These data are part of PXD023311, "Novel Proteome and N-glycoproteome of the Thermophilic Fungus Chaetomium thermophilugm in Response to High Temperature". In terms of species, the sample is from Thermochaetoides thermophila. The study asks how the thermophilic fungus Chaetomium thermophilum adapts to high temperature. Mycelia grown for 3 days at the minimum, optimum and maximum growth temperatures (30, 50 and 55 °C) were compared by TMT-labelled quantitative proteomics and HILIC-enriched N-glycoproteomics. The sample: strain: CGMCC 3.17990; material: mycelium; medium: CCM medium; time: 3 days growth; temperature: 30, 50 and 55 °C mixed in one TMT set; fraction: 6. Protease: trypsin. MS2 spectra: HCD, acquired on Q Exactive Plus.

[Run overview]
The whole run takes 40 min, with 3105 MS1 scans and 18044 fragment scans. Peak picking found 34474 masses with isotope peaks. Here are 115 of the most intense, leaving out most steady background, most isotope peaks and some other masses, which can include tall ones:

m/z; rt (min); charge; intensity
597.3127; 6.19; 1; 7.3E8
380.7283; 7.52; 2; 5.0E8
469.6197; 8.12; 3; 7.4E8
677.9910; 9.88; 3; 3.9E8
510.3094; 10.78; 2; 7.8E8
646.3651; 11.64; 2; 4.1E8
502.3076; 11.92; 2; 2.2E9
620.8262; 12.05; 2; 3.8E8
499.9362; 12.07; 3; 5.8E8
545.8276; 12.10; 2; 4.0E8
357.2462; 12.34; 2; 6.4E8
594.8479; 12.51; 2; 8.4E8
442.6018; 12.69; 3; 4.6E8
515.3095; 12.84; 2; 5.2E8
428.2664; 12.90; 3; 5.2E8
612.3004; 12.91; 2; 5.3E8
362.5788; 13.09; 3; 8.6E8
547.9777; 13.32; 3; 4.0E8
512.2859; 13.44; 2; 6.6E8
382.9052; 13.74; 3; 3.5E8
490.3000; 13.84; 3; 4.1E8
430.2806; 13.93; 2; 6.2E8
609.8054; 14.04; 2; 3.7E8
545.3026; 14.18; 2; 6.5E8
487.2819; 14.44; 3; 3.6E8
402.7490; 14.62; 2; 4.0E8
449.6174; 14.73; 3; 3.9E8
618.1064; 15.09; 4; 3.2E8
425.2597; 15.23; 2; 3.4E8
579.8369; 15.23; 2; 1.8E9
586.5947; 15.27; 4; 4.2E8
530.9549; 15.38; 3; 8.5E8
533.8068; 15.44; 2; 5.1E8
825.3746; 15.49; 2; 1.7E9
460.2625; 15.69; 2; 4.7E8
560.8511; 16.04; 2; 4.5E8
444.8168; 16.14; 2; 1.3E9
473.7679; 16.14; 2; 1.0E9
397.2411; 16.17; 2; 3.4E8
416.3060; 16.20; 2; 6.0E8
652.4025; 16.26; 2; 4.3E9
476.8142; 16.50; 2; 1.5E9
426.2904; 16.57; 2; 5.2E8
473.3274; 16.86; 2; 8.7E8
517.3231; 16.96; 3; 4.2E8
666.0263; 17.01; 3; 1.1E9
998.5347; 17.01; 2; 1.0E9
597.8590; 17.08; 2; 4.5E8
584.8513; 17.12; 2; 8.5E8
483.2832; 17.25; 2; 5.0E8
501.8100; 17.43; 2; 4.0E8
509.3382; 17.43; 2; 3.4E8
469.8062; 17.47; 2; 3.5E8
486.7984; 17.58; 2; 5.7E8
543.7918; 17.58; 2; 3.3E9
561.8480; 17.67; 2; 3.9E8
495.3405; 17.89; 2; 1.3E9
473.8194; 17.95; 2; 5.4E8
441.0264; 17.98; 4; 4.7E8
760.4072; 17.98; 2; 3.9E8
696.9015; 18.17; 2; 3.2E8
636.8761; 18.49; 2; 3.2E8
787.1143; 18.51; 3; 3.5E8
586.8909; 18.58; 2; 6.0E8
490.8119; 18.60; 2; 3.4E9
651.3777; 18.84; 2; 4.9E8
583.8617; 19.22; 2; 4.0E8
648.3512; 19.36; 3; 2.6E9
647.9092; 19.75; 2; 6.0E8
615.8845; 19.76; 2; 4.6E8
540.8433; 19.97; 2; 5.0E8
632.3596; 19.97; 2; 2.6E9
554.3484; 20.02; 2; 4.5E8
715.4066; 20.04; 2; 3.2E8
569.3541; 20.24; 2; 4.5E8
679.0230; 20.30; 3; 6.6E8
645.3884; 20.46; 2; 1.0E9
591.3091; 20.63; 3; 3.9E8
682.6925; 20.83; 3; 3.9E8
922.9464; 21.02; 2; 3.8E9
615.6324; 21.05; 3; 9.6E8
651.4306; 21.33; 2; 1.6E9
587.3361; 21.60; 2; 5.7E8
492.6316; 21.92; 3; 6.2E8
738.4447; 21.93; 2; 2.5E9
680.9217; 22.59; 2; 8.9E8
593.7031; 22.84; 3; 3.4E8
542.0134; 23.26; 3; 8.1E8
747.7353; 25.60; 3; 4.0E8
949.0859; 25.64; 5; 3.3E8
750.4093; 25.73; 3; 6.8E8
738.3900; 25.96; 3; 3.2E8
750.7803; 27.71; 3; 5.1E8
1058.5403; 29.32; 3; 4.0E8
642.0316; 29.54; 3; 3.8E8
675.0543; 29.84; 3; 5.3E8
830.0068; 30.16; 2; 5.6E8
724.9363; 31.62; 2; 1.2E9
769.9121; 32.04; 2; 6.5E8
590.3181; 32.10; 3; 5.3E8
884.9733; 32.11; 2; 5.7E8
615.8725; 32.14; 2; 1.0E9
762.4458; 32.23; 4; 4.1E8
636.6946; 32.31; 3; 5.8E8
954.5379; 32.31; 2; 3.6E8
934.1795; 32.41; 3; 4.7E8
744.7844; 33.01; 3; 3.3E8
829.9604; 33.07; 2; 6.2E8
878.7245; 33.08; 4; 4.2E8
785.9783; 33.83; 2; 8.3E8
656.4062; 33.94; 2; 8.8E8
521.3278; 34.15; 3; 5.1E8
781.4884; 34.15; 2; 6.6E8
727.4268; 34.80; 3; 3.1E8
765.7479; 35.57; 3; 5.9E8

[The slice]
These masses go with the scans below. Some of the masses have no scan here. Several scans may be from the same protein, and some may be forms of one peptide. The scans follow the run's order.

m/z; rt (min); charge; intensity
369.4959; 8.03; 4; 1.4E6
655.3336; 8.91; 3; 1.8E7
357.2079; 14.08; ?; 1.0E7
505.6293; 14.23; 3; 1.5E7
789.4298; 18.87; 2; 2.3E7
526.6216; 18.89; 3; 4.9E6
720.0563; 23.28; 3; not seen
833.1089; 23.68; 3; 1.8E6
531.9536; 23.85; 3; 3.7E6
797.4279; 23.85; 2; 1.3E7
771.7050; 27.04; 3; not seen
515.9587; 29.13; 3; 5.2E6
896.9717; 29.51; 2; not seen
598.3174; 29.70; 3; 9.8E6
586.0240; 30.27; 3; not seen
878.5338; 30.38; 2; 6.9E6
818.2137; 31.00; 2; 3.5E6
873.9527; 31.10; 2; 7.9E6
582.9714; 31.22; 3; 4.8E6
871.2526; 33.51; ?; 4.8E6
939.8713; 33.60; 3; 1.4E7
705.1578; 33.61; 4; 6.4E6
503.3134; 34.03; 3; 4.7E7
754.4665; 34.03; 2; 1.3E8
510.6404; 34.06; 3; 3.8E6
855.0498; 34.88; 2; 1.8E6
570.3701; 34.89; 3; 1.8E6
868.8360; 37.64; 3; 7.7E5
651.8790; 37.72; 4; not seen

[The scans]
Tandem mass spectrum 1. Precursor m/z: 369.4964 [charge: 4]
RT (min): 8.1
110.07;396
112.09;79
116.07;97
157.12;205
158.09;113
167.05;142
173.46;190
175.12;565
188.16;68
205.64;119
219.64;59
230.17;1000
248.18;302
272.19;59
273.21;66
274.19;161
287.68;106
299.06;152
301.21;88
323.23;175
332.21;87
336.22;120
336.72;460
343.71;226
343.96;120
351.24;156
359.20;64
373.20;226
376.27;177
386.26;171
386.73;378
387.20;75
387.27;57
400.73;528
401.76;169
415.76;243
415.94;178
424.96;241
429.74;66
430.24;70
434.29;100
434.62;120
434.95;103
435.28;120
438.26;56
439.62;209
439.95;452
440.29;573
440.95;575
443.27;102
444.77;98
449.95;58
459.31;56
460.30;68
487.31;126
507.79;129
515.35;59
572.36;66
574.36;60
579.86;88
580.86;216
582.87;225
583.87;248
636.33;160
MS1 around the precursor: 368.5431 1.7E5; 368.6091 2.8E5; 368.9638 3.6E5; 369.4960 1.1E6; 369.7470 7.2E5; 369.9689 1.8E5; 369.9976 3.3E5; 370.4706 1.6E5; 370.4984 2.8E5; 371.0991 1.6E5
Fragment assignments: y_1 (175.12), y_3(2+) (323.23), y_6(2+) (444.77), b_3(2+) (351.24), b_4(2+) (415.76), b_6(3+) (434.29), y_1-NH3 (158.09), y_2-NH3 (515.35), immonium R-NH3 (112.09), intact tag (230.17), b_6(3+) M+1 (434.62)
Proposed peptide: [+229.1629]-K[+229.1629]GGELK[+229.1629]R
Probability correct: 0.55

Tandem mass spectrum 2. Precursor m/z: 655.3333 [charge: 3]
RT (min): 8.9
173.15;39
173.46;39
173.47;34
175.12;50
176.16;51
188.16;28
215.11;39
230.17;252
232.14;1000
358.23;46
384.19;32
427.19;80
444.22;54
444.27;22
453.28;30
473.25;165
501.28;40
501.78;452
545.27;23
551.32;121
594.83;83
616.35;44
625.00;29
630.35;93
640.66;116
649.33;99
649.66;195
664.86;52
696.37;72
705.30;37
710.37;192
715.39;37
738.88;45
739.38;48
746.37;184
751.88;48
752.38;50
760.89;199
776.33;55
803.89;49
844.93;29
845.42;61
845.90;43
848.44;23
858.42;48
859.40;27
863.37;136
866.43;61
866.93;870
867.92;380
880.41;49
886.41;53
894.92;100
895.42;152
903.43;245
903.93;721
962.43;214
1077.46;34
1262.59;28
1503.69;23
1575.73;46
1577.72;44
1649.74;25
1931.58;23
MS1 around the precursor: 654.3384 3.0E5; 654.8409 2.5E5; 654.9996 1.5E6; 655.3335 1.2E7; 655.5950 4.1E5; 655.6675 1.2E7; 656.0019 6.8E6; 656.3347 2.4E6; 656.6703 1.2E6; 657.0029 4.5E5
Fragment assignments: y_1 (175.12), y_2 (232.14), y_4 (444.22), y_5 (545.27), y_6 (705.30), y_7 (776.33), y_8 (863.37), y_9 (962.43), y_11(2+) (746.37), y_12(2+) (803.89), b_1 (358.23), b_2 (473.25), b_4(2+) (501.78), b_5(2+) (551.32), b_6(2+) (594.83), b_7(2+) (630.35), b_8(2+) (710.37), b_9(2+) (760.89), b_11(2+) (866.93), y_2-NH3 (215.11), y_4-NH3 (427.19), b_9-H2O(2+) (751.88), b_9-NH3(2+) (752.38), b_11-NH3(2+) (858.42), p-H2O(3+) (649.33), p-NH3(3+) (649.66), intact tag (230.17)
Proposed peptide: [+229.1629]-QDK[+229.1629]D[+57.0215]VSAC[+57.0215]TPDGR
Probability correct: 0.65
Competing matches: [+229.1629]-QD[+57.0215]K[+229.1629]DVSAC[+57.0215]TPDGR (prob. 0.10)

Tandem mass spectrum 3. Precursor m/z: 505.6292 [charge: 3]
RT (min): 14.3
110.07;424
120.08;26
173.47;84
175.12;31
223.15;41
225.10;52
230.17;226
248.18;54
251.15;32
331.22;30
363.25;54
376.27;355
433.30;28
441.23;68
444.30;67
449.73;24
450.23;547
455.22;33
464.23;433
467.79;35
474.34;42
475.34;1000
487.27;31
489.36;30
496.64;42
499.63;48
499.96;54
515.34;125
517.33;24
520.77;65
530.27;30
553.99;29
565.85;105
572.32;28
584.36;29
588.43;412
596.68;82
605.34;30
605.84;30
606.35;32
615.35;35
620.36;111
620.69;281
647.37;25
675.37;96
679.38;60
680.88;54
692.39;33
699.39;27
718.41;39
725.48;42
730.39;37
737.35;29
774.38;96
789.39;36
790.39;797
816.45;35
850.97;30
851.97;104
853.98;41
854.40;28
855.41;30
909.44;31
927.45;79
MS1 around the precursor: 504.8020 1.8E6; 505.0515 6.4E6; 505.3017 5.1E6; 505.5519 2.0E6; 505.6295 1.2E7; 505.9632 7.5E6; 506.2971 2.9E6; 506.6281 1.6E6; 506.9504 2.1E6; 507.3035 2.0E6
Fragment assignments: y_1 (376.27), y_2 (475.34), y_3 (588.43), y_4 (725.48), y_4(2+) (363.25), b_1 (331.22), b_2 (444.30), b_3 (515.34), b_4 (675.37), b_5 (790.39), b_6 (927.45), b_6(2+) (464.23), b_7(2+) (520.77), b_6-H2O (909.44), b_6-H2O(2+) (455.22), a_4 (647.37), p-H2O(3+) (499.63), int(HI-CO) (223.15), int(HI) (251.15), immonium H (110.07), intact tag (230.17), p-H2O(3+) M+1 (499.96)
Proposed peptide: [+229.1629]-TIAC[+57.0215]DHIVK[+229.1629]
Probability correct: 0.99

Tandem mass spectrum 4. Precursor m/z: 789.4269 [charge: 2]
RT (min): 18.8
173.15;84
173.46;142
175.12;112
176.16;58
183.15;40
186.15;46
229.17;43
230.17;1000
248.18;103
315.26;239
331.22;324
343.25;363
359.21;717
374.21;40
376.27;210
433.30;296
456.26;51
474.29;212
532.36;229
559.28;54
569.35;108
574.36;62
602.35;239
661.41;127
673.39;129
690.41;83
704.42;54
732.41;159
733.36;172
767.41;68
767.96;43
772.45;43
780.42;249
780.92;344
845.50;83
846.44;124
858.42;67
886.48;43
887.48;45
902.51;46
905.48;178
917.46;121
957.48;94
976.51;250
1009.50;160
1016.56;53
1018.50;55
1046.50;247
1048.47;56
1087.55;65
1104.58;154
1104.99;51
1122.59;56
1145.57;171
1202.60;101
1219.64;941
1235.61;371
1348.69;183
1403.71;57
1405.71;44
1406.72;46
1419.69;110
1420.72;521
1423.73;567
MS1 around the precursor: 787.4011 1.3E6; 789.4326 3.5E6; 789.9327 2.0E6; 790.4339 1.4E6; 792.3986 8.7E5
Fragment assignments: y_1 (175.12), y_8 (733.36), y_9 (846.44), y_10 (1009.50), y_11 (1122.59), y_12 (1219.64), b_1 (359.21), b_2 (456.26), b_3 (569.35), b_4 (732.41), b_5 (845.50), b_6 (902.51), b_7 (1016.56), y_11-H2O (1104.58), a_1 (331.22), a_4 (704.42), p-H2O(2+) (780.42), int(PLY) (374.21), intact tag (230.17), p-H2O(2+) M+1 (780.92)
Proposed peptide: [+229.1629]-EPLYLGNAGTASR
Probability correct: 0.98
Likely interfering peptide: [+229.1629]-IMQADEEVGK[+229.1629] [z=2] - y_1 (376.27), y_2 (433.30), b_2 (474.29), y_3 (532.36), b_3 (602.35), y_4 (661.41), b_4 (673.39), y_6 (905.48), b_6 (917.46), y_7 (976.51), b_7 (1046.50), b_8 (1145.57), b_9 (1202.60), y_9 (1235.61)

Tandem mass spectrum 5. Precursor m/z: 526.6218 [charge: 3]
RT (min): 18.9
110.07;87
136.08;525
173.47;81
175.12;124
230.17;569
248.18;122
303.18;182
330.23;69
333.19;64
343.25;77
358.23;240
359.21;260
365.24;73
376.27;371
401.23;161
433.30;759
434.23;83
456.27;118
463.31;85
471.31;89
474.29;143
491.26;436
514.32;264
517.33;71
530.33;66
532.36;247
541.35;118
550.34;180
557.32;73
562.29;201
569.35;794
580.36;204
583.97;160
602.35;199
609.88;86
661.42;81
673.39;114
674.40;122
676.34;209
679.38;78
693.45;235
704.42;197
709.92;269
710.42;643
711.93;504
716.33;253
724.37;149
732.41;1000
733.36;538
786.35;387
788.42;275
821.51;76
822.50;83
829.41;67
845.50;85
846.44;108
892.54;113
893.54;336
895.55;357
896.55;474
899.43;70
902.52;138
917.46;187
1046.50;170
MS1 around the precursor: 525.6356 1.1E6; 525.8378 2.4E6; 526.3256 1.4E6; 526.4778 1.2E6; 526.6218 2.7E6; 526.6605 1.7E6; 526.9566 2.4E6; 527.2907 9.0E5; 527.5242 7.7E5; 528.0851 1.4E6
The same neutral mass as scan 4, at another charge and at about the same time. The peaks in common include scan 4's b_2, b_3, b_4, b_5, b_6, y_1, y_8 and y_9.
Fragment assignments: y_1 (175.12), y_3 (333.19), y_4 (434.23), y_5 (491.26), y_6 (562.29), y_7 (676.34), y_8 (733.36), y_9 (846.44), b_1 (359.21), b_2 (456.27), b_3 (569.35), b_4 (732.41), b_5 (845.50), b_6 (902.52), y_8-NH3 (716.33), y_9-NH3 (829.41), a_3 (541.35), a_4 (704.42), immonium Y (136.08), intact tag (230.17)
Proposed peptide: [+229.1629]-EPLYLGNAGTASR
Probability correct: 0.99
Likely interfering peptide: [+229.1629]-YDYDIESSK[+229.1629] [z=3] - y_1 (376.27), y_2 (463.31), y_3 (550.34), y_4 (679.38), b_4 (786.35), b_5 (899.43)

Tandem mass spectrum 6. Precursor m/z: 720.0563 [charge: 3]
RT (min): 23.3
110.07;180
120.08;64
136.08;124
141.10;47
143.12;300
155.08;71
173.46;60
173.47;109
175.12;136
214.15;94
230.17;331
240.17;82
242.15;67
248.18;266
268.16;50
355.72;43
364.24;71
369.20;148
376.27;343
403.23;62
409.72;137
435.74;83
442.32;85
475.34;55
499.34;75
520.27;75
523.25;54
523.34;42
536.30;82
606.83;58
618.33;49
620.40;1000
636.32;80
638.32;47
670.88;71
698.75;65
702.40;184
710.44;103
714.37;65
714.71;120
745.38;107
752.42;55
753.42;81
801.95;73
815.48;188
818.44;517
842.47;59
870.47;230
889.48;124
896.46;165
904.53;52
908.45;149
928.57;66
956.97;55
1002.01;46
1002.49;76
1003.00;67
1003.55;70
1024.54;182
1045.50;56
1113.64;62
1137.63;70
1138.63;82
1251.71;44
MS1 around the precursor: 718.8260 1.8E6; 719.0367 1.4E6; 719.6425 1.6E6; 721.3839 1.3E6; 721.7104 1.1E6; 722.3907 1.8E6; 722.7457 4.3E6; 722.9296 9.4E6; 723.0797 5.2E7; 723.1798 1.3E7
Fragment assignments: y_1 (175.12), y_3 (403.23), y_6 (745.38), y_7 (908.45), y_8 (1045.50), y_8(2+) (523.25), b_5 (702.40), b_6 (815.48), b_7 (928.57), b_9 (1113.64), p-NH3(3+) (714.37), immonium H (110.07), immonium Y (136.08), intact tag (230.17), p-NH3(3+) M+1 (714.71)
Proposed peptide: [+229.1629]-QVSSALLANHYNIDLDR
Probability correct: 0.90

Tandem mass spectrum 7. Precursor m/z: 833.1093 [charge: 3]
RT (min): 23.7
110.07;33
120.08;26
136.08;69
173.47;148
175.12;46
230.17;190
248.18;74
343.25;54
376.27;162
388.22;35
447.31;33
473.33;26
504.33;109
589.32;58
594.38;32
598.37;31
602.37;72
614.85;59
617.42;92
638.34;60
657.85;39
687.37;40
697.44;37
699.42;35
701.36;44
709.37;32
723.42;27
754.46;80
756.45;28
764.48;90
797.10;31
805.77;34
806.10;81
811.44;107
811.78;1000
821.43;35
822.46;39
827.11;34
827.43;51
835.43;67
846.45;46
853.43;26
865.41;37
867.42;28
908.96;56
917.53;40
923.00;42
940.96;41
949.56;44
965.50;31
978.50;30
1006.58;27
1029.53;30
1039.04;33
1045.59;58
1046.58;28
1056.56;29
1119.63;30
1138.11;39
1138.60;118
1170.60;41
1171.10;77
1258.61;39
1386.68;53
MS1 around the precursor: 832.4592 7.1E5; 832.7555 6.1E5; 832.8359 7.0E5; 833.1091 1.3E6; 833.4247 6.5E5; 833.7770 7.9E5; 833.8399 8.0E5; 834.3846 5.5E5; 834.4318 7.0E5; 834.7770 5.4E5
Fragment assignments: y_1 (376.27), y_2 (504.33), y_3 (617.42), y_4 (764.48), y_6 (949.56), b_1 (343.25), b_3 (589.32), b_9(2+) (657.85), b_10(2+) (701.36), b_13(2+) (867.42), b_14(2+) (940.96), p-CH4SO(3+) (811.78), p-H2O(3+) (827.11), p-NH3(3+) (827.43), immonium F (120.08), intact tag (230.17)
Proposed peptide: [+229.1629]-LMDRPELTESM[+15.9949]GQFLQK[+229.1629]
Probability correct: 0.99
Likely interfering peptide: [+229.1629]-IPSAVGYQPTLAVDM[+15.9949]GAM[+15.9949]QER [z=3] - y_1 (175.12), b_4 (598.37), b_5 (697.44), b_6 (754.46), b_8 (1045.59)

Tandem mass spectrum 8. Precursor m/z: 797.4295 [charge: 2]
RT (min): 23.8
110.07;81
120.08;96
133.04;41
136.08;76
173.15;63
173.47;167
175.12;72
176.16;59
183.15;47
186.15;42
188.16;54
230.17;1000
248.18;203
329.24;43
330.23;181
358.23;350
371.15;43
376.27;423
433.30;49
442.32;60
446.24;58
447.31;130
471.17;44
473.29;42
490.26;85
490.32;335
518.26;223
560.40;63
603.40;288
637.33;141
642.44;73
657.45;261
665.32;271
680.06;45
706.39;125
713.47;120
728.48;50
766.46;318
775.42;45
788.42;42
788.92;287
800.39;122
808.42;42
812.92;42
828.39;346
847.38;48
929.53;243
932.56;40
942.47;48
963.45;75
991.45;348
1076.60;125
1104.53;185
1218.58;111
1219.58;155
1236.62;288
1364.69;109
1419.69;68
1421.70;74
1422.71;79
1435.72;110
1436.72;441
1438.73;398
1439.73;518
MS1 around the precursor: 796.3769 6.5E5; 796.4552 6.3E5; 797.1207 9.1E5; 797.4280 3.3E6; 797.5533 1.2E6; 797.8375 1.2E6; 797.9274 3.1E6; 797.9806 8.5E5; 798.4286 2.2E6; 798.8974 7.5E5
Fragment assignments: y_1 (376.27), y_2 (490.32), y_3 (603.40), y_4 (766.46), y_5 (929.53), y_6 (1076.60), y_7 (1236.62), b_1 (358.23), b_2 (518.26), b_3 (665.32), b_4 (828.39), b_5 (991.45), b_6 (1104.53), b_7 (1218.58), y_2-NH3 (473.29), a_1 (330.23), a_2 (490.26), a_3 (637.33), a_4 (800.39), a_5 (963.45), p-H2O(2+) (788.42), p-NH3(2+) (788.92), int(C[+57.0215]FY) (471.17), immonium F (120.08), immonium C(cam) (133.04), immonium Y (136.08), intact tag (230.17), b_7 M+1 (1219.58)
Proposed peptide: [+229.1629]-QC[+57.0215]FYYLNK[+229.1629]
Probability correct: 0.99

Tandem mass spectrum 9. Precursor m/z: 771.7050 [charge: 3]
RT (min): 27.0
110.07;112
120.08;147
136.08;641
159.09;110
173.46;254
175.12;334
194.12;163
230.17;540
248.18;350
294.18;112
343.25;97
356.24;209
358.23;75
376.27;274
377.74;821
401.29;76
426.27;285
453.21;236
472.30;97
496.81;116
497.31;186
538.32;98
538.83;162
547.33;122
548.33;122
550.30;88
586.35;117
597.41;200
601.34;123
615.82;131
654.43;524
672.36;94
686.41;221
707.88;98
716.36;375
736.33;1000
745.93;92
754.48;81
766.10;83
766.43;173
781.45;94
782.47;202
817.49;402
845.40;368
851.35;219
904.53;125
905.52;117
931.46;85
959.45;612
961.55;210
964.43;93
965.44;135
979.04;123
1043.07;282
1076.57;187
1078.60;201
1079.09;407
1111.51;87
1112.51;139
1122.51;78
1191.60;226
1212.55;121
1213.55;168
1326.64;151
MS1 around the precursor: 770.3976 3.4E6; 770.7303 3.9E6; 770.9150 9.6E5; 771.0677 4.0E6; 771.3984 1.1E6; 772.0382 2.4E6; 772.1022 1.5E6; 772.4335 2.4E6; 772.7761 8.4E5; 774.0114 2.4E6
Fragment assignments: y_1 (175.12), y_3 (401.29), y_5 (597.41), y_6 (654.43), y_7 (817.49), y_8 (904.53), y_9 (961.55), y_10 (1076.57), y_11 (1191.60), b_1 (343.25), b_2 (472.30), b_3 (601.34), b_4 (716.36), b_5 (845.40), b_6 (959.45), b_7 (1122.51), a_6 (931.46), immonium Y (136.08), intact tag (230.17)
Proposed peptide: [+229.1629]-LEEDENYDDGSYGPVLLR
Probability correct: 0.99

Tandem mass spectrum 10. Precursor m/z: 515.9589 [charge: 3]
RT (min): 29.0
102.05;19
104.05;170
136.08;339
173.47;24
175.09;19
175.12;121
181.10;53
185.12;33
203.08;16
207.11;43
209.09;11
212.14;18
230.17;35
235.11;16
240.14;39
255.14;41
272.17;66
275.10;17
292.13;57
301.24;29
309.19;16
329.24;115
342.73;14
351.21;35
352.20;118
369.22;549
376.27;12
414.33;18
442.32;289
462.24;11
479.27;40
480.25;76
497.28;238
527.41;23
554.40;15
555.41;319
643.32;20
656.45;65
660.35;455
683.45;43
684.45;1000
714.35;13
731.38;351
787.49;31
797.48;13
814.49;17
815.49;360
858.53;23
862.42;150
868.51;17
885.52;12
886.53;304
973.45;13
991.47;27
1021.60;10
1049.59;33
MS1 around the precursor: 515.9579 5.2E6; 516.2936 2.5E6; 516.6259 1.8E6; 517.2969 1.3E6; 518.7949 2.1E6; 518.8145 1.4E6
Fragment assignments: y_1 (175.12), y_2 (272.17), y_3 (369.22), y_3(2+) (185.12), y_4 (497.28), y_5 (660.35), y_6 (731.38), y_7 (862.42), y_8 (991.47), b_1 (329.24), b_2 (442.32), b_3 (555.41), b_4 (684.45), b_5 (815.49), b_6 (886.53), b_7 (1049.59), y_2-NH3 (255.14), y_3-H2O (351.21), y_3-NH3 (352.20), y_4-H2O (479.27), y_4-NH3 (480.25), y_5-NH3 (643.32), y_6-NH3 (714.35), y_8-H2O (973.45), b_5-H2O (797.48), b_6-H2O (868.51), a_1 (301.24), a_2 (414.33), a_3 (527.41), a_4 (656.45), a_5 (787.49), a_6 (858.53), a_7 (1021.60), int(MA-CO) (175.09), int(MA) (203.08), int(AY-CO) (207.11), int(AY) (235.11), int(YQ) (292.13), immonium E (102.05), immonium M (104.05), immonium Y (136.08), intact tag (230.17)
Proposed peptide: [+229.1629]-VLLEMAYQPPR
Probability correct: 0.99

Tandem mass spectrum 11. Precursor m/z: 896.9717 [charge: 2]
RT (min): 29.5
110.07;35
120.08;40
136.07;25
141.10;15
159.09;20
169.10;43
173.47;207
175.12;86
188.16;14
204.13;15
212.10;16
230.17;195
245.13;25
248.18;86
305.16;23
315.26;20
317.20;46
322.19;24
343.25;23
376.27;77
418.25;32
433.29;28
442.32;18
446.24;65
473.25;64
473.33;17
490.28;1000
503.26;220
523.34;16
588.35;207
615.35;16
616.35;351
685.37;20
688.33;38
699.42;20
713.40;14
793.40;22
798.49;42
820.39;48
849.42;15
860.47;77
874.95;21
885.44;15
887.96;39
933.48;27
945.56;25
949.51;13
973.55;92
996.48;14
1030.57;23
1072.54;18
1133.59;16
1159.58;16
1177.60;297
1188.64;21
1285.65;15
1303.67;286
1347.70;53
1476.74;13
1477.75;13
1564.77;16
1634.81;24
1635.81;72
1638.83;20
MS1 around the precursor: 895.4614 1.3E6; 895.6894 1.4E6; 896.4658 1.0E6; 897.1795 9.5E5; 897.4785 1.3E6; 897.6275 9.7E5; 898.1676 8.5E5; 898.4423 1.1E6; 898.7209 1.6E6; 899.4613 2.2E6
Fragment assignments: y_1 (175.12), y_2 (322.19), y_4 (490.28), y_8 (820.39), y_9 (933.48), y_11 (1177.60), y_13 (1347.70), y_14 (1476.74), b_1 (317.20), b_2 (446.24), b_3 (503.26), b_4 (616.35), b_5 (713.40), b_6 (860.47), b_7 (973.55), b_8 (1030.57), b_10 (1188.64), b_11 (1303.67), y_2-NH3 (305.16), y_4-NH3 (473.25), y_11-H2O (1159.58), b_11-H2O (1285.65), a_2 (418.25), a_4 (588.35), a_7 (945.56), p-H2O(2+) (887.96), int(PA-CO) (141.10), int(PA) (169.10), int(PF) (245.13), immonium F (120.08), intact tag (230.17), y_14 M+1 (1477.75)
Proposed peptide: [+229.1629]-SEGIPFIGGTDPAFR
Probability correct: 0.99

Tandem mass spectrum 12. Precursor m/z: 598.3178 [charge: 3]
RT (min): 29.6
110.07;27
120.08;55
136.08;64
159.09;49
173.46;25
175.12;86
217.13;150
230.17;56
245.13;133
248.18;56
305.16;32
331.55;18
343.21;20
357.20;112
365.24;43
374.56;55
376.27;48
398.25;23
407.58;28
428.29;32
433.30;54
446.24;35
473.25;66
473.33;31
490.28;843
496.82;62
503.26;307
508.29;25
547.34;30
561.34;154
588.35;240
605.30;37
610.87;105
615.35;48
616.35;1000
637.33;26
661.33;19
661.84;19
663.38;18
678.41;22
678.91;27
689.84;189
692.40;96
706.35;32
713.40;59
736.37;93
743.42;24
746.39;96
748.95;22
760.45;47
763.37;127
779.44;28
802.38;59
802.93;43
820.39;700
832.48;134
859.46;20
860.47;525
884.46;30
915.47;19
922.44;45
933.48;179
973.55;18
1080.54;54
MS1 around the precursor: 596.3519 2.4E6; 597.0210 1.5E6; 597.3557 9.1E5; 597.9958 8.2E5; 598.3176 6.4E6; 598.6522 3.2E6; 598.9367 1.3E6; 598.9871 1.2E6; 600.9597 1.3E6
Same neutral mass as scan 11, at another charge and at about the same time. Recurring here: that scan's b_4, b_5, b_6, b_7, y_1, y_4, y_8 and y_9.
Fragment assignments: y_1 (175.12), y_4 (490.28), y_5 (605.30), y_6 (706.35), y_7 (763.37), y_8 (820.39), y_9 (933.48), y_10 (1080.54), b_2 (446.24), b_3 (503.26), b_4 (616.35), b_5 (713.40), b_6 (860.47), b_7 (973.55), y_2-NH3 (305.16), y_4-NH3 (473.25), y_8-H2O (802.38), y_9-H2O (915.47), y_12-NH3(2+) (637.33), a_4 (588.35), a_6 (832.48), int(PF-CO) (217.13), int(PF) (245.13), immonium F (120.08), intact tag (230.17)
Proposed peptide: [+229.1629]-SEGIPFIGGTDPAFR
Probability correct: 0.99

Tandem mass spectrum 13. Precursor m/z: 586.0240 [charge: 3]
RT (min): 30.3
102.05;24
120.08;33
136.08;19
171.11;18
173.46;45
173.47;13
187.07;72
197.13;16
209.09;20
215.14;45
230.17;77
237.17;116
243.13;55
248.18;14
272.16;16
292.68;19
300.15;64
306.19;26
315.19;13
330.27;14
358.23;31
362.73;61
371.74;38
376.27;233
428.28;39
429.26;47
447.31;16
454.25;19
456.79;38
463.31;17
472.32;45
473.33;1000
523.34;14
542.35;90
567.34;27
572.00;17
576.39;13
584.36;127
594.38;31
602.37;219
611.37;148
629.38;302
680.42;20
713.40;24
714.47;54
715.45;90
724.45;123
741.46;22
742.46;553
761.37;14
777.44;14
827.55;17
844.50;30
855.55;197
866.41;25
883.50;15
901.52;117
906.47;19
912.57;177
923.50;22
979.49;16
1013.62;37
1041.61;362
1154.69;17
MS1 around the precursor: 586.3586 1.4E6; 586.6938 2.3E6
Fragment assignments: y_1 (376.27), y_2 (473.33), y_2(2+) (237.17), y_3 (602.37), y_4 (715.45), y_5 (844.50), y_6 (901.52), b_1 (358.23), b_2 (429.26), b_3 (542.35), b_4 (629.38), b_5 (742.46), b_6 (855.55), b_7 (912.57), b_8 (1041.61), b_9 (1154.69), y_3-H2O (584.36), y_3-H2O(2+) (292.68), y_6-H2O (883.50), b_4-H2O (611.37), b_5-H2O (724.45), a_5 (714.47), a_6 (827.55), a_8 (1013.62), int(IG) (171.11), int(GE) (187.07), int(EI-CO) (215.14), int(EI) (243.13), int(ALS) (272.16), int(IGE) (300.15), immonium E (102.05), intact tag (230.17)
Proposed peptide: [+229.1629]-QALSLIGEIEPK[+229.1629]
Probability correct: 0.99

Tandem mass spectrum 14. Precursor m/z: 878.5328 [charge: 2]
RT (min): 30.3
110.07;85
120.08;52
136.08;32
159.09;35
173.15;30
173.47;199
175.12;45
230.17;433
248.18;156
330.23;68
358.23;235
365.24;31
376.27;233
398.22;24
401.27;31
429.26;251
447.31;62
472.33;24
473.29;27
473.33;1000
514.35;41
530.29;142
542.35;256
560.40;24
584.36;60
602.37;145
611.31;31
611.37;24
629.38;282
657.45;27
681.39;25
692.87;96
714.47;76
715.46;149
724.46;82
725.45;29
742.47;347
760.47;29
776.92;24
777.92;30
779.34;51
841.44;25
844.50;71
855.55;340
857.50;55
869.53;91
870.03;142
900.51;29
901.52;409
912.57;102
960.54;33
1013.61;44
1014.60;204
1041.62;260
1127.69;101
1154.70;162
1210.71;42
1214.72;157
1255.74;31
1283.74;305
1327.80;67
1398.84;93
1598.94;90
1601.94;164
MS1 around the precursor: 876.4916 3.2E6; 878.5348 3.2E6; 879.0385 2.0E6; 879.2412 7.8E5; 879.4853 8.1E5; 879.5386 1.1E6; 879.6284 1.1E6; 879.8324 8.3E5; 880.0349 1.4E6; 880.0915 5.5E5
The same neutral mass as scan 13, at another charge and at about the same time. The peaks in common include scan 13's b_8, b_9, y_1, y_2, y_3, y_4, y_5 and y_6.
Fragment assignments: y_1 (376.27), y_2 (473.33), y_3 (602.37), y_4 (715.46), y_5 (844.50), y_6 (901.52), y_7 (1014.60), y_8 (1127.69), y_9 (1214.72), y_10 (1327.80), y_11 (1398.84), b_1 (358.23), b_2 (429.26), b_3 (542.35), b_4 (629.38), b_5 (742.47), b_6 (855.55), b_7 (912.57), b_8 (1041.62), b_9 (1154.70), b_10 (1283.74), y_3-H2O (584.36), b_4-H2O (611.37), b_5-H2O (724.46), a_1 (330.23), a_2 (401.27), a_3 (514.35), a_5 (714.47), a_8 (1013.61), a_10 (1255.74), p-H2O(2+) (869.53), p-NH3(2+) (870.03), intact tag (230.17)
Proposed peptide: [+229.1629]-QALSLIGEIEPK[+229.1629]
Probability correct: 0.99

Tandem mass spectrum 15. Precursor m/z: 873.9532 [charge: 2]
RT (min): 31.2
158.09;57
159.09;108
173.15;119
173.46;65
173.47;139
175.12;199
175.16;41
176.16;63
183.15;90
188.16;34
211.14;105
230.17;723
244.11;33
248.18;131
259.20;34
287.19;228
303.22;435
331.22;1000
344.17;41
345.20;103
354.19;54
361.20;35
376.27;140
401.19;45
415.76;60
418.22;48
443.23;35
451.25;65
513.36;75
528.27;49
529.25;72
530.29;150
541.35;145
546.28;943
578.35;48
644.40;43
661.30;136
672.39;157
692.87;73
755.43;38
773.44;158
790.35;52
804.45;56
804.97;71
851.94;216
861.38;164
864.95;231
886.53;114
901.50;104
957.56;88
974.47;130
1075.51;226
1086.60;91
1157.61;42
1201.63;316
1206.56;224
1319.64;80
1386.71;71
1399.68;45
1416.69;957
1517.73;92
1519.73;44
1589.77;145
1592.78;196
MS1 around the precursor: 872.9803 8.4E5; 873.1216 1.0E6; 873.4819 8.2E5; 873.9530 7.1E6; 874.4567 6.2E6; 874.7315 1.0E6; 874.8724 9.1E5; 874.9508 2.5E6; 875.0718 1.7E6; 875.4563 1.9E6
Fragment assignments: y_1 (175.12), y_2 (361.20), y_3 (418.22), y_4 (546.28), y_5 (661.30), y_6 (790.35), y_7 (861.38), y_8 (974.47), y_9 (1075.51), y_10 (1206.56), y_11 (1319.64), y_12 (1416.69), b_1 (331.22), b_3 (541.35), b_4 (672.39), b_5 (773.44), b_6 (886.53), b_7 (957.56), b_8 (1086.60), b_9 (1201.63), b_11 (1386.71), y_1-NH3 (158.09), y_2-NH3 (344.17), y_3-NH3 (401.19), y_4-H2O (528.27), y_4-NH3 (529.25), y_12-NH3 (1399.68), b_5-H2O (755.43), a_1 (303.22), a_3 (513.36), a_4 (644.40), p-H2O(2+) (864.95), int(PL-CO) (183.15), int(PL) (211.14), int(GW) (244.11), int(PLMT) (443.23), immonium W (159.09), intact tag (230.17)
Proposed peptide: [+229.1629]-TPLMTLAEDQGWR
Probability correct: 0.99

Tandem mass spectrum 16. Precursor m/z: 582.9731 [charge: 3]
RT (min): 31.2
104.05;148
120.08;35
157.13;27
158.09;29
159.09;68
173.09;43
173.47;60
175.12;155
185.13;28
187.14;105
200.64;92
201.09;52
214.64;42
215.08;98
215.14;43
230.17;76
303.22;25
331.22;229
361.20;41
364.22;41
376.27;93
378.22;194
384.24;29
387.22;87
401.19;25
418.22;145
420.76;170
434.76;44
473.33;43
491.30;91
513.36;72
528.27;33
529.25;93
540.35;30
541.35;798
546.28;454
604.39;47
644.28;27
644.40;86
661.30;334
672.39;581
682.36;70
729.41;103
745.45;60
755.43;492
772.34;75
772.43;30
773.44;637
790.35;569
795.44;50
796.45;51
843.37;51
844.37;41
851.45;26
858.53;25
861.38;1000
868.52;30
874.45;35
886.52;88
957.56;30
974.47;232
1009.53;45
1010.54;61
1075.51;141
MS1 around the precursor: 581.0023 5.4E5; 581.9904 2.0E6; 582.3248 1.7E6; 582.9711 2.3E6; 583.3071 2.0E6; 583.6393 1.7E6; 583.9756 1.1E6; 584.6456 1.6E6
Same neutral mass as scan 15, at another charge and at about the same time. The peaks in common include scan 15's y_2, y_3, y_4, y_5, y_6, y_7, y_8 and y_9.
Fragment assignments: y_1 (175.12), y_2 (361.20), y_3 (418.22), y_4 (546.28), y_5 (661.30), y_6 (790.35), y_7 (861.38), y_8 (974.47), y_9 (1075.51), b_1 (331.22), b_3 (541.35), b_4 (672.39), b_5 (773.44), b_6 (886.52), b_7 (957.56), y_1-NH3 (158.09), y_3-NH3 (401.19), y_4-H2O (528.27), y_4-NH3 (529.25), y_5-NH3 (644.28), y_6-H2O (772.34), y_7-H2O (843.37), b_5-H2O (755.43), b_6-H2O (868.52), a_1 (303.22), a_3 (513.36), a_4 (644.40), a_5 (745.45), a_6 (858.53), int(LA-CO) (157.13), int(AE-CO) (173.09), int(LA) (185.13), int(TL-CO) (187.14), int(AE) (201.09), int(TL) (215.14), immonium M (104.05), immonium W (159.09), intact tag (230.17)
Proposed peptide: [+229.1629]-TPLMTLAEDQGWR
Probability correct: 0.99

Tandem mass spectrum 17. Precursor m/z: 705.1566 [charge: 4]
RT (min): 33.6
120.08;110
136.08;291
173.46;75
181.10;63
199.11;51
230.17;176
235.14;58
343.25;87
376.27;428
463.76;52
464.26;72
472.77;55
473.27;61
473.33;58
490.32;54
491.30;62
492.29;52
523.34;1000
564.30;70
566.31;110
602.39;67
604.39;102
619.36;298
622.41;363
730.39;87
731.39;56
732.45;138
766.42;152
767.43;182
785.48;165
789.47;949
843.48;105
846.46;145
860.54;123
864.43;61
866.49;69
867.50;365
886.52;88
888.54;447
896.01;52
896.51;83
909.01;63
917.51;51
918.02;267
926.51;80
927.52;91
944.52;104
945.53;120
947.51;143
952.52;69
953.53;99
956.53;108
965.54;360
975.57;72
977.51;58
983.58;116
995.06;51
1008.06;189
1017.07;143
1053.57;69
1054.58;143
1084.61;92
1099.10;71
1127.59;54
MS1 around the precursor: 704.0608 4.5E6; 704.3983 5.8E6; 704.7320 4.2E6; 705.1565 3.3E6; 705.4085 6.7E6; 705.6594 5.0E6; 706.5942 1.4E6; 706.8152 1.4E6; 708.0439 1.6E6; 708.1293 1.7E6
Fragment assignments: y_1 (376.27), y_2 (523.34), y_3 (622.41), y_4 (785.48), y_5 (886.52), y_6 (983.58), y_6(2+) (492.29), y_10(2+) (843.48), y_12(2+) (965.54), b_1 (343.25), b_2 (490.32), b_3 (619.36), b_4 (732.45), b_5 (789.47), b_6 (888.54), b_11(2+) (867.50), b_12(2+) (918.02), b_14(2+) (1017.07), y_12-H2O(2+) (956.53), b_12-H2O(2+) (909.01), b_14-H2O(2+) (1008.06), a_6 (860.54), int(TP-H2O) (181.10), int(TP) (199.11), int(PFK[+229.1629]) (602.39), int(PFK[+229.1629]ED) (846.46), int(PFK[+229.1629]EDT) (947.51), immonium F (120.08), immonium Y (136.08), intact tag (230.17)
Proposed peptide: [+229.1629]-LFELGVPFK[+229.1629]EDTPTYVFK[+229.1629]
Probability correct: 0.99

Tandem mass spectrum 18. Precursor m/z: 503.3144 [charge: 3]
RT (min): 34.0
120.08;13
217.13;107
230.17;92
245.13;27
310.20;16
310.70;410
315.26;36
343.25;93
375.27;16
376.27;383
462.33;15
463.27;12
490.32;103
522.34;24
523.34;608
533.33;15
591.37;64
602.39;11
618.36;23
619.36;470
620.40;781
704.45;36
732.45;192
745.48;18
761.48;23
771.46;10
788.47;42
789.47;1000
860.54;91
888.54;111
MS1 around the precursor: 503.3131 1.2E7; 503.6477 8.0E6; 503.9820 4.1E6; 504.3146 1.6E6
Compared with scan 17, this peptide measures about 1309.68 Da lighter. Shared peaks include scan 17's b_1, b_2, b_3, b_4, b_5, b_6, y_1 and y_2. Moved by the same mass, divided by the ion's charge: scan 17's y_12(2+) to 310.70 (y_3(2+) here).
Fragment assignments: y_1 (376.27), y_2 (523.34), y_3 (620.40), y_3(2+) (310.70), b_1 (343.25), b_2 (490.32), b_3 (619.36), b_4 (732.45), b_5 (789.47), b_6 (888.54), y_3-H2O (602.39), b_5-H2O (771.46), a_1 (315.26), a_2 (462.33), a_3 (591.37), a_4 (704.45), a_5 (761.48), a_6 (860.54), int(PF-CO) (217.13), int(PF) (245.13), immonium F (120.08), intact tag (230.17)
Proposed peptide: [+229.1629]-LFELGVPFK[+229.1629]
Probability correct: 0.99

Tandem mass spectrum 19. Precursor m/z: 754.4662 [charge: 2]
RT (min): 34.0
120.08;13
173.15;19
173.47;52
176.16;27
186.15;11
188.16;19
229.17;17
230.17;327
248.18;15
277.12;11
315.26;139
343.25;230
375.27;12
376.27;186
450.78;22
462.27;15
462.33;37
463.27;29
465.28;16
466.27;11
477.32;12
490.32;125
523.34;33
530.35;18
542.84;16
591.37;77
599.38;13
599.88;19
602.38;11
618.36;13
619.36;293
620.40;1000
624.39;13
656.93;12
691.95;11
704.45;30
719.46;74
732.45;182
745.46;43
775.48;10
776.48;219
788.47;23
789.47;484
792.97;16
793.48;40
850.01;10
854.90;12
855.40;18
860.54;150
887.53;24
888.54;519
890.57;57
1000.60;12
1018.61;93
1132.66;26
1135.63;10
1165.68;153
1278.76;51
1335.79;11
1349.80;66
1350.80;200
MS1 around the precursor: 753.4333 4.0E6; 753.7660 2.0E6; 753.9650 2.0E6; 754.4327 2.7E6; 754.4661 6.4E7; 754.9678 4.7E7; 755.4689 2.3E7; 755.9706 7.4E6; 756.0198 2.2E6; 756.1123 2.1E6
Same neutral mass as scan 18, at another charge and at about the same time. Recurring here: that scan's b_2, b_3, b_4, b_5, b_6, y_1, y_2 and y_3.
Fragment assignments: y_1 (376.27), y_2 (523.34), y_3 (620.40), y_4 (719.46), y_5 (776.48), y_7 (1018.61), y_8 (1165.68), b_1 (343.25), b_2 (490.32), b_3 (619.36), b_4 (732.45), b_5 (789.47), b_6 (888.54), b_8 (1132.66), y_3-H2O (602.38), y_7-H2O (1000.60), a_1 (315.26), a_2 (462.33), a_3 (591.37), a_4 (704.45), a_6 (860.54), p-H2O(2+) (745.46), int(FE) (277.12), immonium F (120.08), intact tag (230.17)
Proposed peptide: [+229.1629]-LFELGVPFK[+229.1629]
Probability correct: 0.99

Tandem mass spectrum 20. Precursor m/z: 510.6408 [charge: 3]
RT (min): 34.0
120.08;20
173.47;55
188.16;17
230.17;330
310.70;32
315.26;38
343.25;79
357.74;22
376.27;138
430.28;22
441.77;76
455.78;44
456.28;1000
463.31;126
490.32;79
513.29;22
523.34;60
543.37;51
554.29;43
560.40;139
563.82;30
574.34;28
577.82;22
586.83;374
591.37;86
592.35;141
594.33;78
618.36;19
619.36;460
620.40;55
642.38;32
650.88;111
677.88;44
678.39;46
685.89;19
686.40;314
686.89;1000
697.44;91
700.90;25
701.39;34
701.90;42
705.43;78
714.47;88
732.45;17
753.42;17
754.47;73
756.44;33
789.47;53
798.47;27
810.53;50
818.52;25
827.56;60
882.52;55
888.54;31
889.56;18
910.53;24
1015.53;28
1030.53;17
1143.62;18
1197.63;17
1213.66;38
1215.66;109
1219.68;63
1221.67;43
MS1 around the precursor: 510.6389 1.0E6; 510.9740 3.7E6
Fragment assignments: nothing assigned
Proposed peptide: unidentified

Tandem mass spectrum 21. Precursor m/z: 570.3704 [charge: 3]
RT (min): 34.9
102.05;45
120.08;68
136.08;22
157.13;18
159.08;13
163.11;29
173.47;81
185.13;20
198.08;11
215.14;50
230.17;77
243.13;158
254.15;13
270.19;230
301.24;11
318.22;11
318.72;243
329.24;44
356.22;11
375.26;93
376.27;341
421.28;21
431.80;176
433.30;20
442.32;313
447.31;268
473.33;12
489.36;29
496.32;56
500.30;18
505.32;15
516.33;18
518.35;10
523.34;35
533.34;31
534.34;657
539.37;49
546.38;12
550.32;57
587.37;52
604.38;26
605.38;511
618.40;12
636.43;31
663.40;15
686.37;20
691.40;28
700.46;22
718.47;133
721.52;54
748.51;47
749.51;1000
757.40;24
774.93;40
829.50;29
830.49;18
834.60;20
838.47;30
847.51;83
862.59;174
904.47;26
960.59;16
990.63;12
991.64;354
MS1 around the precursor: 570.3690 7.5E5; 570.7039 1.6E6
Fragment assignments: y_1 (376.27), y_2 (447.31), y_3 (534.34), y_4 (605.38), y_5 (718.47), y_6 (847.51), y_7 (960.59), b_1 (329.24), b_2 (442.32), b_3 (539.37), b_4 (636.43), b_5 (749.51), b_6 (862.59), b_7 (991.64), y_3-H2O (516.33), y_4-H2O (587.37), y_5-H2O (700.46), y_6-H2O (829.50), a_1 (301.24), a_5 (721.52), a_6 (834.60), int(LA-CO) (157.13), int(AS) (159.08), int(LA) (185.13), int(LE-CO) (215.14), int(LE) (243.13), int(LLE) (356.22), int(LPPL) (421.28), int(PPLLE) (550.32), int(PPLLEL) (663.40), immonium E (102.05), intact tag (230.17)
Proposed peptide: [+229.1629]-VLPPLLELASAK[+229.1629]
Probability correct: 0.99

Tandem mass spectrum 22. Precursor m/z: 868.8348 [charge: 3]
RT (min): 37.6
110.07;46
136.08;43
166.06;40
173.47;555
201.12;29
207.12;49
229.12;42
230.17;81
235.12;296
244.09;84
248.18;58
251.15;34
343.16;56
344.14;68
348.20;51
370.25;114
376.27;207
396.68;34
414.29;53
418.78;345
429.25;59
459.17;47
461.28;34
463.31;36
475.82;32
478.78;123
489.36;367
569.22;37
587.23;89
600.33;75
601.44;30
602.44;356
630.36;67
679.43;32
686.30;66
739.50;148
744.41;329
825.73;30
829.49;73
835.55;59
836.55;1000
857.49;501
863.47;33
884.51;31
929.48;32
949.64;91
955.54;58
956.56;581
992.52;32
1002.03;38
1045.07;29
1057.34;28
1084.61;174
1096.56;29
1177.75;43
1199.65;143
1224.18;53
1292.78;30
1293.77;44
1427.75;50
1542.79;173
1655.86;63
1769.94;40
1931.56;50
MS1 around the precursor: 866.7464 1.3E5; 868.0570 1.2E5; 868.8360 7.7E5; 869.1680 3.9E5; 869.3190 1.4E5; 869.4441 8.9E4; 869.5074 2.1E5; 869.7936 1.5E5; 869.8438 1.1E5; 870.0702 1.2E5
Fragment assignments: y_1 (376.27), y_2 (489.36), y_3 (602.44), y_4 (739.50), y_4(2+) (370.25), y_5 (836.55), y_5(2+) (418.78), y_6 (949.64), y_8 (1177.75), y_9 (1292.78), b_2 (414.29), b_4 (630.36), b_5 (744.41), b_6 (857.49), b_7 (956.56), b_8 (1084.61), b_9 (1199.65), b_11 (1427.75), b_12 (1542.79), b_13 (1655.86), b_16(2+) (1002.03), a_6 (829.49), int(LS) (201.12), int(PH-CO) (207.12), int(DL) (229.12), int(PH) (235.12), int(EN) (244.09), int(HI) (251.15), int(VQD) (343.16), int(DLD) (344.14), int(LPH) (348.20), int(DLDD) (459.17), int(LLPH) (461.28), immonium H (110.07), intact tag (230.17)
Proposed peptide: [+229.1629]-ALSENIVQDLDDLLPHILK[+229.1629]
Probability correct: 0.99

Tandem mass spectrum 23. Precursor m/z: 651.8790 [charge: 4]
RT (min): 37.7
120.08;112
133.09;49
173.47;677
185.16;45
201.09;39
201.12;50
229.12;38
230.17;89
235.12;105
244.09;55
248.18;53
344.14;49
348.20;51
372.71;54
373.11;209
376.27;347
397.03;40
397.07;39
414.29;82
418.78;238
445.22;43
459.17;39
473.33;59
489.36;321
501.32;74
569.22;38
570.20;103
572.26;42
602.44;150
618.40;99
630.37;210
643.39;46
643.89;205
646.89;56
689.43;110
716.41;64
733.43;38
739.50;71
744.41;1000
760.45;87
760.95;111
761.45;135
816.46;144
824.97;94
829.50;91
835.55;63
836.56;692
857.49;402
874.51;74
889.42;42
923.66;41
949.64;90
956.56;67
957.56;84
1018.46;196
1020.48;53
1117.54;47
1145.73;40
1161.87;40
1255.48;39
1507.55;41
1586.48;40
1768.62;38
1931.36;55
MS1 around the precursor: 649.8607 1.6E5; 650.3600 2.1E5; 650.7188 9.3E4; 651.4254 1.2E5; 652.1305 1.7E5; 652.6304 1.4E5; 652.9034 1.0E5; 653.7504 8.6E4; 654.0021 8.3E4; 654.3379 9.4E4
Same neutral mass as scan 22, in a different charge state and at about the same time. Recurring here: that scan's b_7, y_1, y_2, y_3, y_4, y_5, y_5(2+) and y_6.
Fragment assignments: y_1 (376.27), y_2 (489.36), y_3 (602.44), y_4 (739.50), y_5 (836.56), y_5(2+) (418.78), y_6 (949.64), y_9(2+) (646.89), y_11(2+) (760.95), y_12(2+) (824.97), y_13(2+) (874.51), b_2 (414.29), b_3 (501.32), b_4 (630.37), b_5 (744.41), b_6 (857.49), b_7 (956.56), y_12-NH3(2+) (816.46), a_3 (473.33), a_5 (716.41), a_6 (829.50), int(LS) (201.12), int(DL) (229.12), int(PH) (235.12), int(EN) (244.09), int(DLD) (344.14), int(LPH) (348.20), int(DLDD) (459.17), intact tag (230.17), y_11(2+) M+1 (761.45)
Proposed peptide: [+229.1629]-ALSENIVQDLDDLLPHILK[+229.1629]
Probability correct: 0.99

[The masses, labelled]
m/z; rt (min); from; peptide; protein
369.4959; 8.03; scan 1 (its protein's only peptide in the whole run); [+229.1629]-K[+229.1629]GGELK[+229.1629]R (uncertain); Sulfhydryl oxidase (G0RXR2), if the peptide is right (rests on one peptide)
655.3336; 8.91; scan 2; [+229.1629]-QDK[+229.1629]D[+57.0215]VSAC[+57.0215]TPDGR (uncertain); Peroxidase (G0SBM7), if the peptide is right
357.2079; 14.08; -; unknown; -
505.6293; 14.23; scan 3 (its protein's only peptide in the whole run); [+229.1629]-TIAC[+57.0215]DHIVK[+229.1629]; NCT transcriptional regulatory complex subunit B (G0S148) (rests on one peptide)
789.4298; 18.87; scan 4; [+229.1629]-EPLYLGNAGTASR; Pentafunctional AROM polypeptide (G0S061)
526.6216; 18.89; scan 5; [+229.1629]-EPLYLGNAGTASR; Pentafunctional AROM polypeptide (G0S061)
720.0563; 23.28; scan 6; [+229.1629]-QVSSALLANHYNIDLDR; HECT-type E3 ubiquitin transferase (G0RY44)
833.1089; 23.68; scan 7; [+229.1629]-LMDRPELTESM[+15.9949]GQFLQK[+229.1629]; Squalene synthase (G0SAU6)
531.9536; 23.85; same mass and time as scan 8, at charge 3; [+229.1629]-QC[+57.0215]FYYLNK[+229.1629]; Squalene synthase (G0SAU6)
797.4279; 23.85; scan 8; [+229.1629]-QC[+57.0215]FYYLNK[+229.1629]; Squalene synthase (G0SAU6)
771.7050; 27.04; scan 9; [+229.1629]-LEEDENYDDGSYGPVLLR; Peroxidase (G0SBM7)
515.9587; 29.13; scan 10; [+229.1629]-VLLEMAYQPPR; Pentafunctional AROM polypeptide (G0S061)
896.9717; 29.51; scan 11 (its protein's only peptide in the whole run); [+229.1629]-SEGIPFIGGTDPAFR; 4-nitrophenylphosphatase (G0S5Y7) (rests on one peptide)
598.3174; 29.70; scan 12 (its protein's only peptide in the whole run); [+229.1629]-SEGIPFIGGTDPAFR; 4-nitrophenylphosphatase (G0S5Y7) (rests on one peptide)
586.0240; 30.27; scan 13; [+229.1629]-QALSLIGEIEPK[+229.1629]; Pentafunctional AROM polypeptide (G0S061)
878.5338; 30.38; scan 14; [+229.1629]-QALSLIGEIEPK[+229.1629]; Pentafunctional AROM polypeptide (G0S061)
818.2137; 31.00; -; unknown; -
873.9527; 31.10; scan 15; [+229.1629]-TPLMTLAEDQGWR; Pentafunctional AROM polypeptide (G0S061)
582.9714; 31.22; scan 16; [+229.1629]-TPLMTLAEDQGWR; Pentafunctional AROM polypeptide (G0S061)
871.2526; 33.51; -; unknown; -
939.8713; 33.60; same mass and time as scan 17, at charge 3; [+229.1629]-LFELGVPFK[+229.1629]EDTPTYVFK[+229.1629]; Peroxidase (G0SBM7)
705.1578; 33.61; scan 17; [+229.1629]-LFELGVPFK[+229.1629]EDTPTYVFK[+229.1629]; Peroxidase (G0SBM7)
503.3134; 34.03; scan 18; [+229.1629]-LFELGVPFK[+229.1629]; Peroxidase (G0SBM7)
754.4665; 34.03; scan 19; [+229.1629]-LFELGVPFK[+229.1629]; Peroxidase (G0SBM7)
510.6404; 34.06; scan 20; unknown; -
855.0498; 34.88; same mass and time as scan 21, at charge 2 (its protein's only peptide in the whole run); [+229.1629]-VLPPLLELASAK[+229.1629]; Importin N-terminal domain-containing protein (G0SB52) (rests on one peptide)
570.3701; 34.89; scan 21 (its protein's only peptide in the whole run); [+229.1629]-VLPPLLELASAK[+229.1629]; Importin N-terminal domain-containing protein (G0SB52) (rests on one peptide)
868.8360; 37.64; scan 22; [+229.1629]-ALSENIVQDLDDLLPHILK[+229.1629]; HECT-type E3 ubiquitin transferase (G0RY44)
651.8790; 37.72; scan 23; [+229.1629]-ALSENIVQDLDDLLPHILK[+229.1629]; HECT-type E3 ubiquitin transferase (G0RY44)

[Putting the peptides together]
- Scans 4, 5, 10, 13, 14, 15 and 16: 4 peptides of Pentafunctional AROM polypeptide (CTHT_0008860, G0S061, Chaetomium thermophilum). These scans cover residues 488-500, 1280-1291 and 1518-1541 of its 1581 residues.
- Scans 6, 22 and 23: 2 peptides of HECT-type E3 ubiquitin transferase (CTHT_0005350, G0RY44, Chaetomium thermophilum). These scans cover residues 189-205 and 3442-3460 of its 4034 residues.
- Scans 7 and 8: 2 peptides of Squalene synthase (CTHT_0047830, G0SAU6, Chaetomium thermophilum). These scans cover residues 44-51 and 207-223 of its 431 residues.
- Scans 9, 17, 18 and 19: 3 peptides of Peroxidase (CTHT_0054130, G0SBM7, Chaetomium thermophilum). These scans cover residues 95-112 and 334-351 of its 355 residues. Scan 2 may belong here too.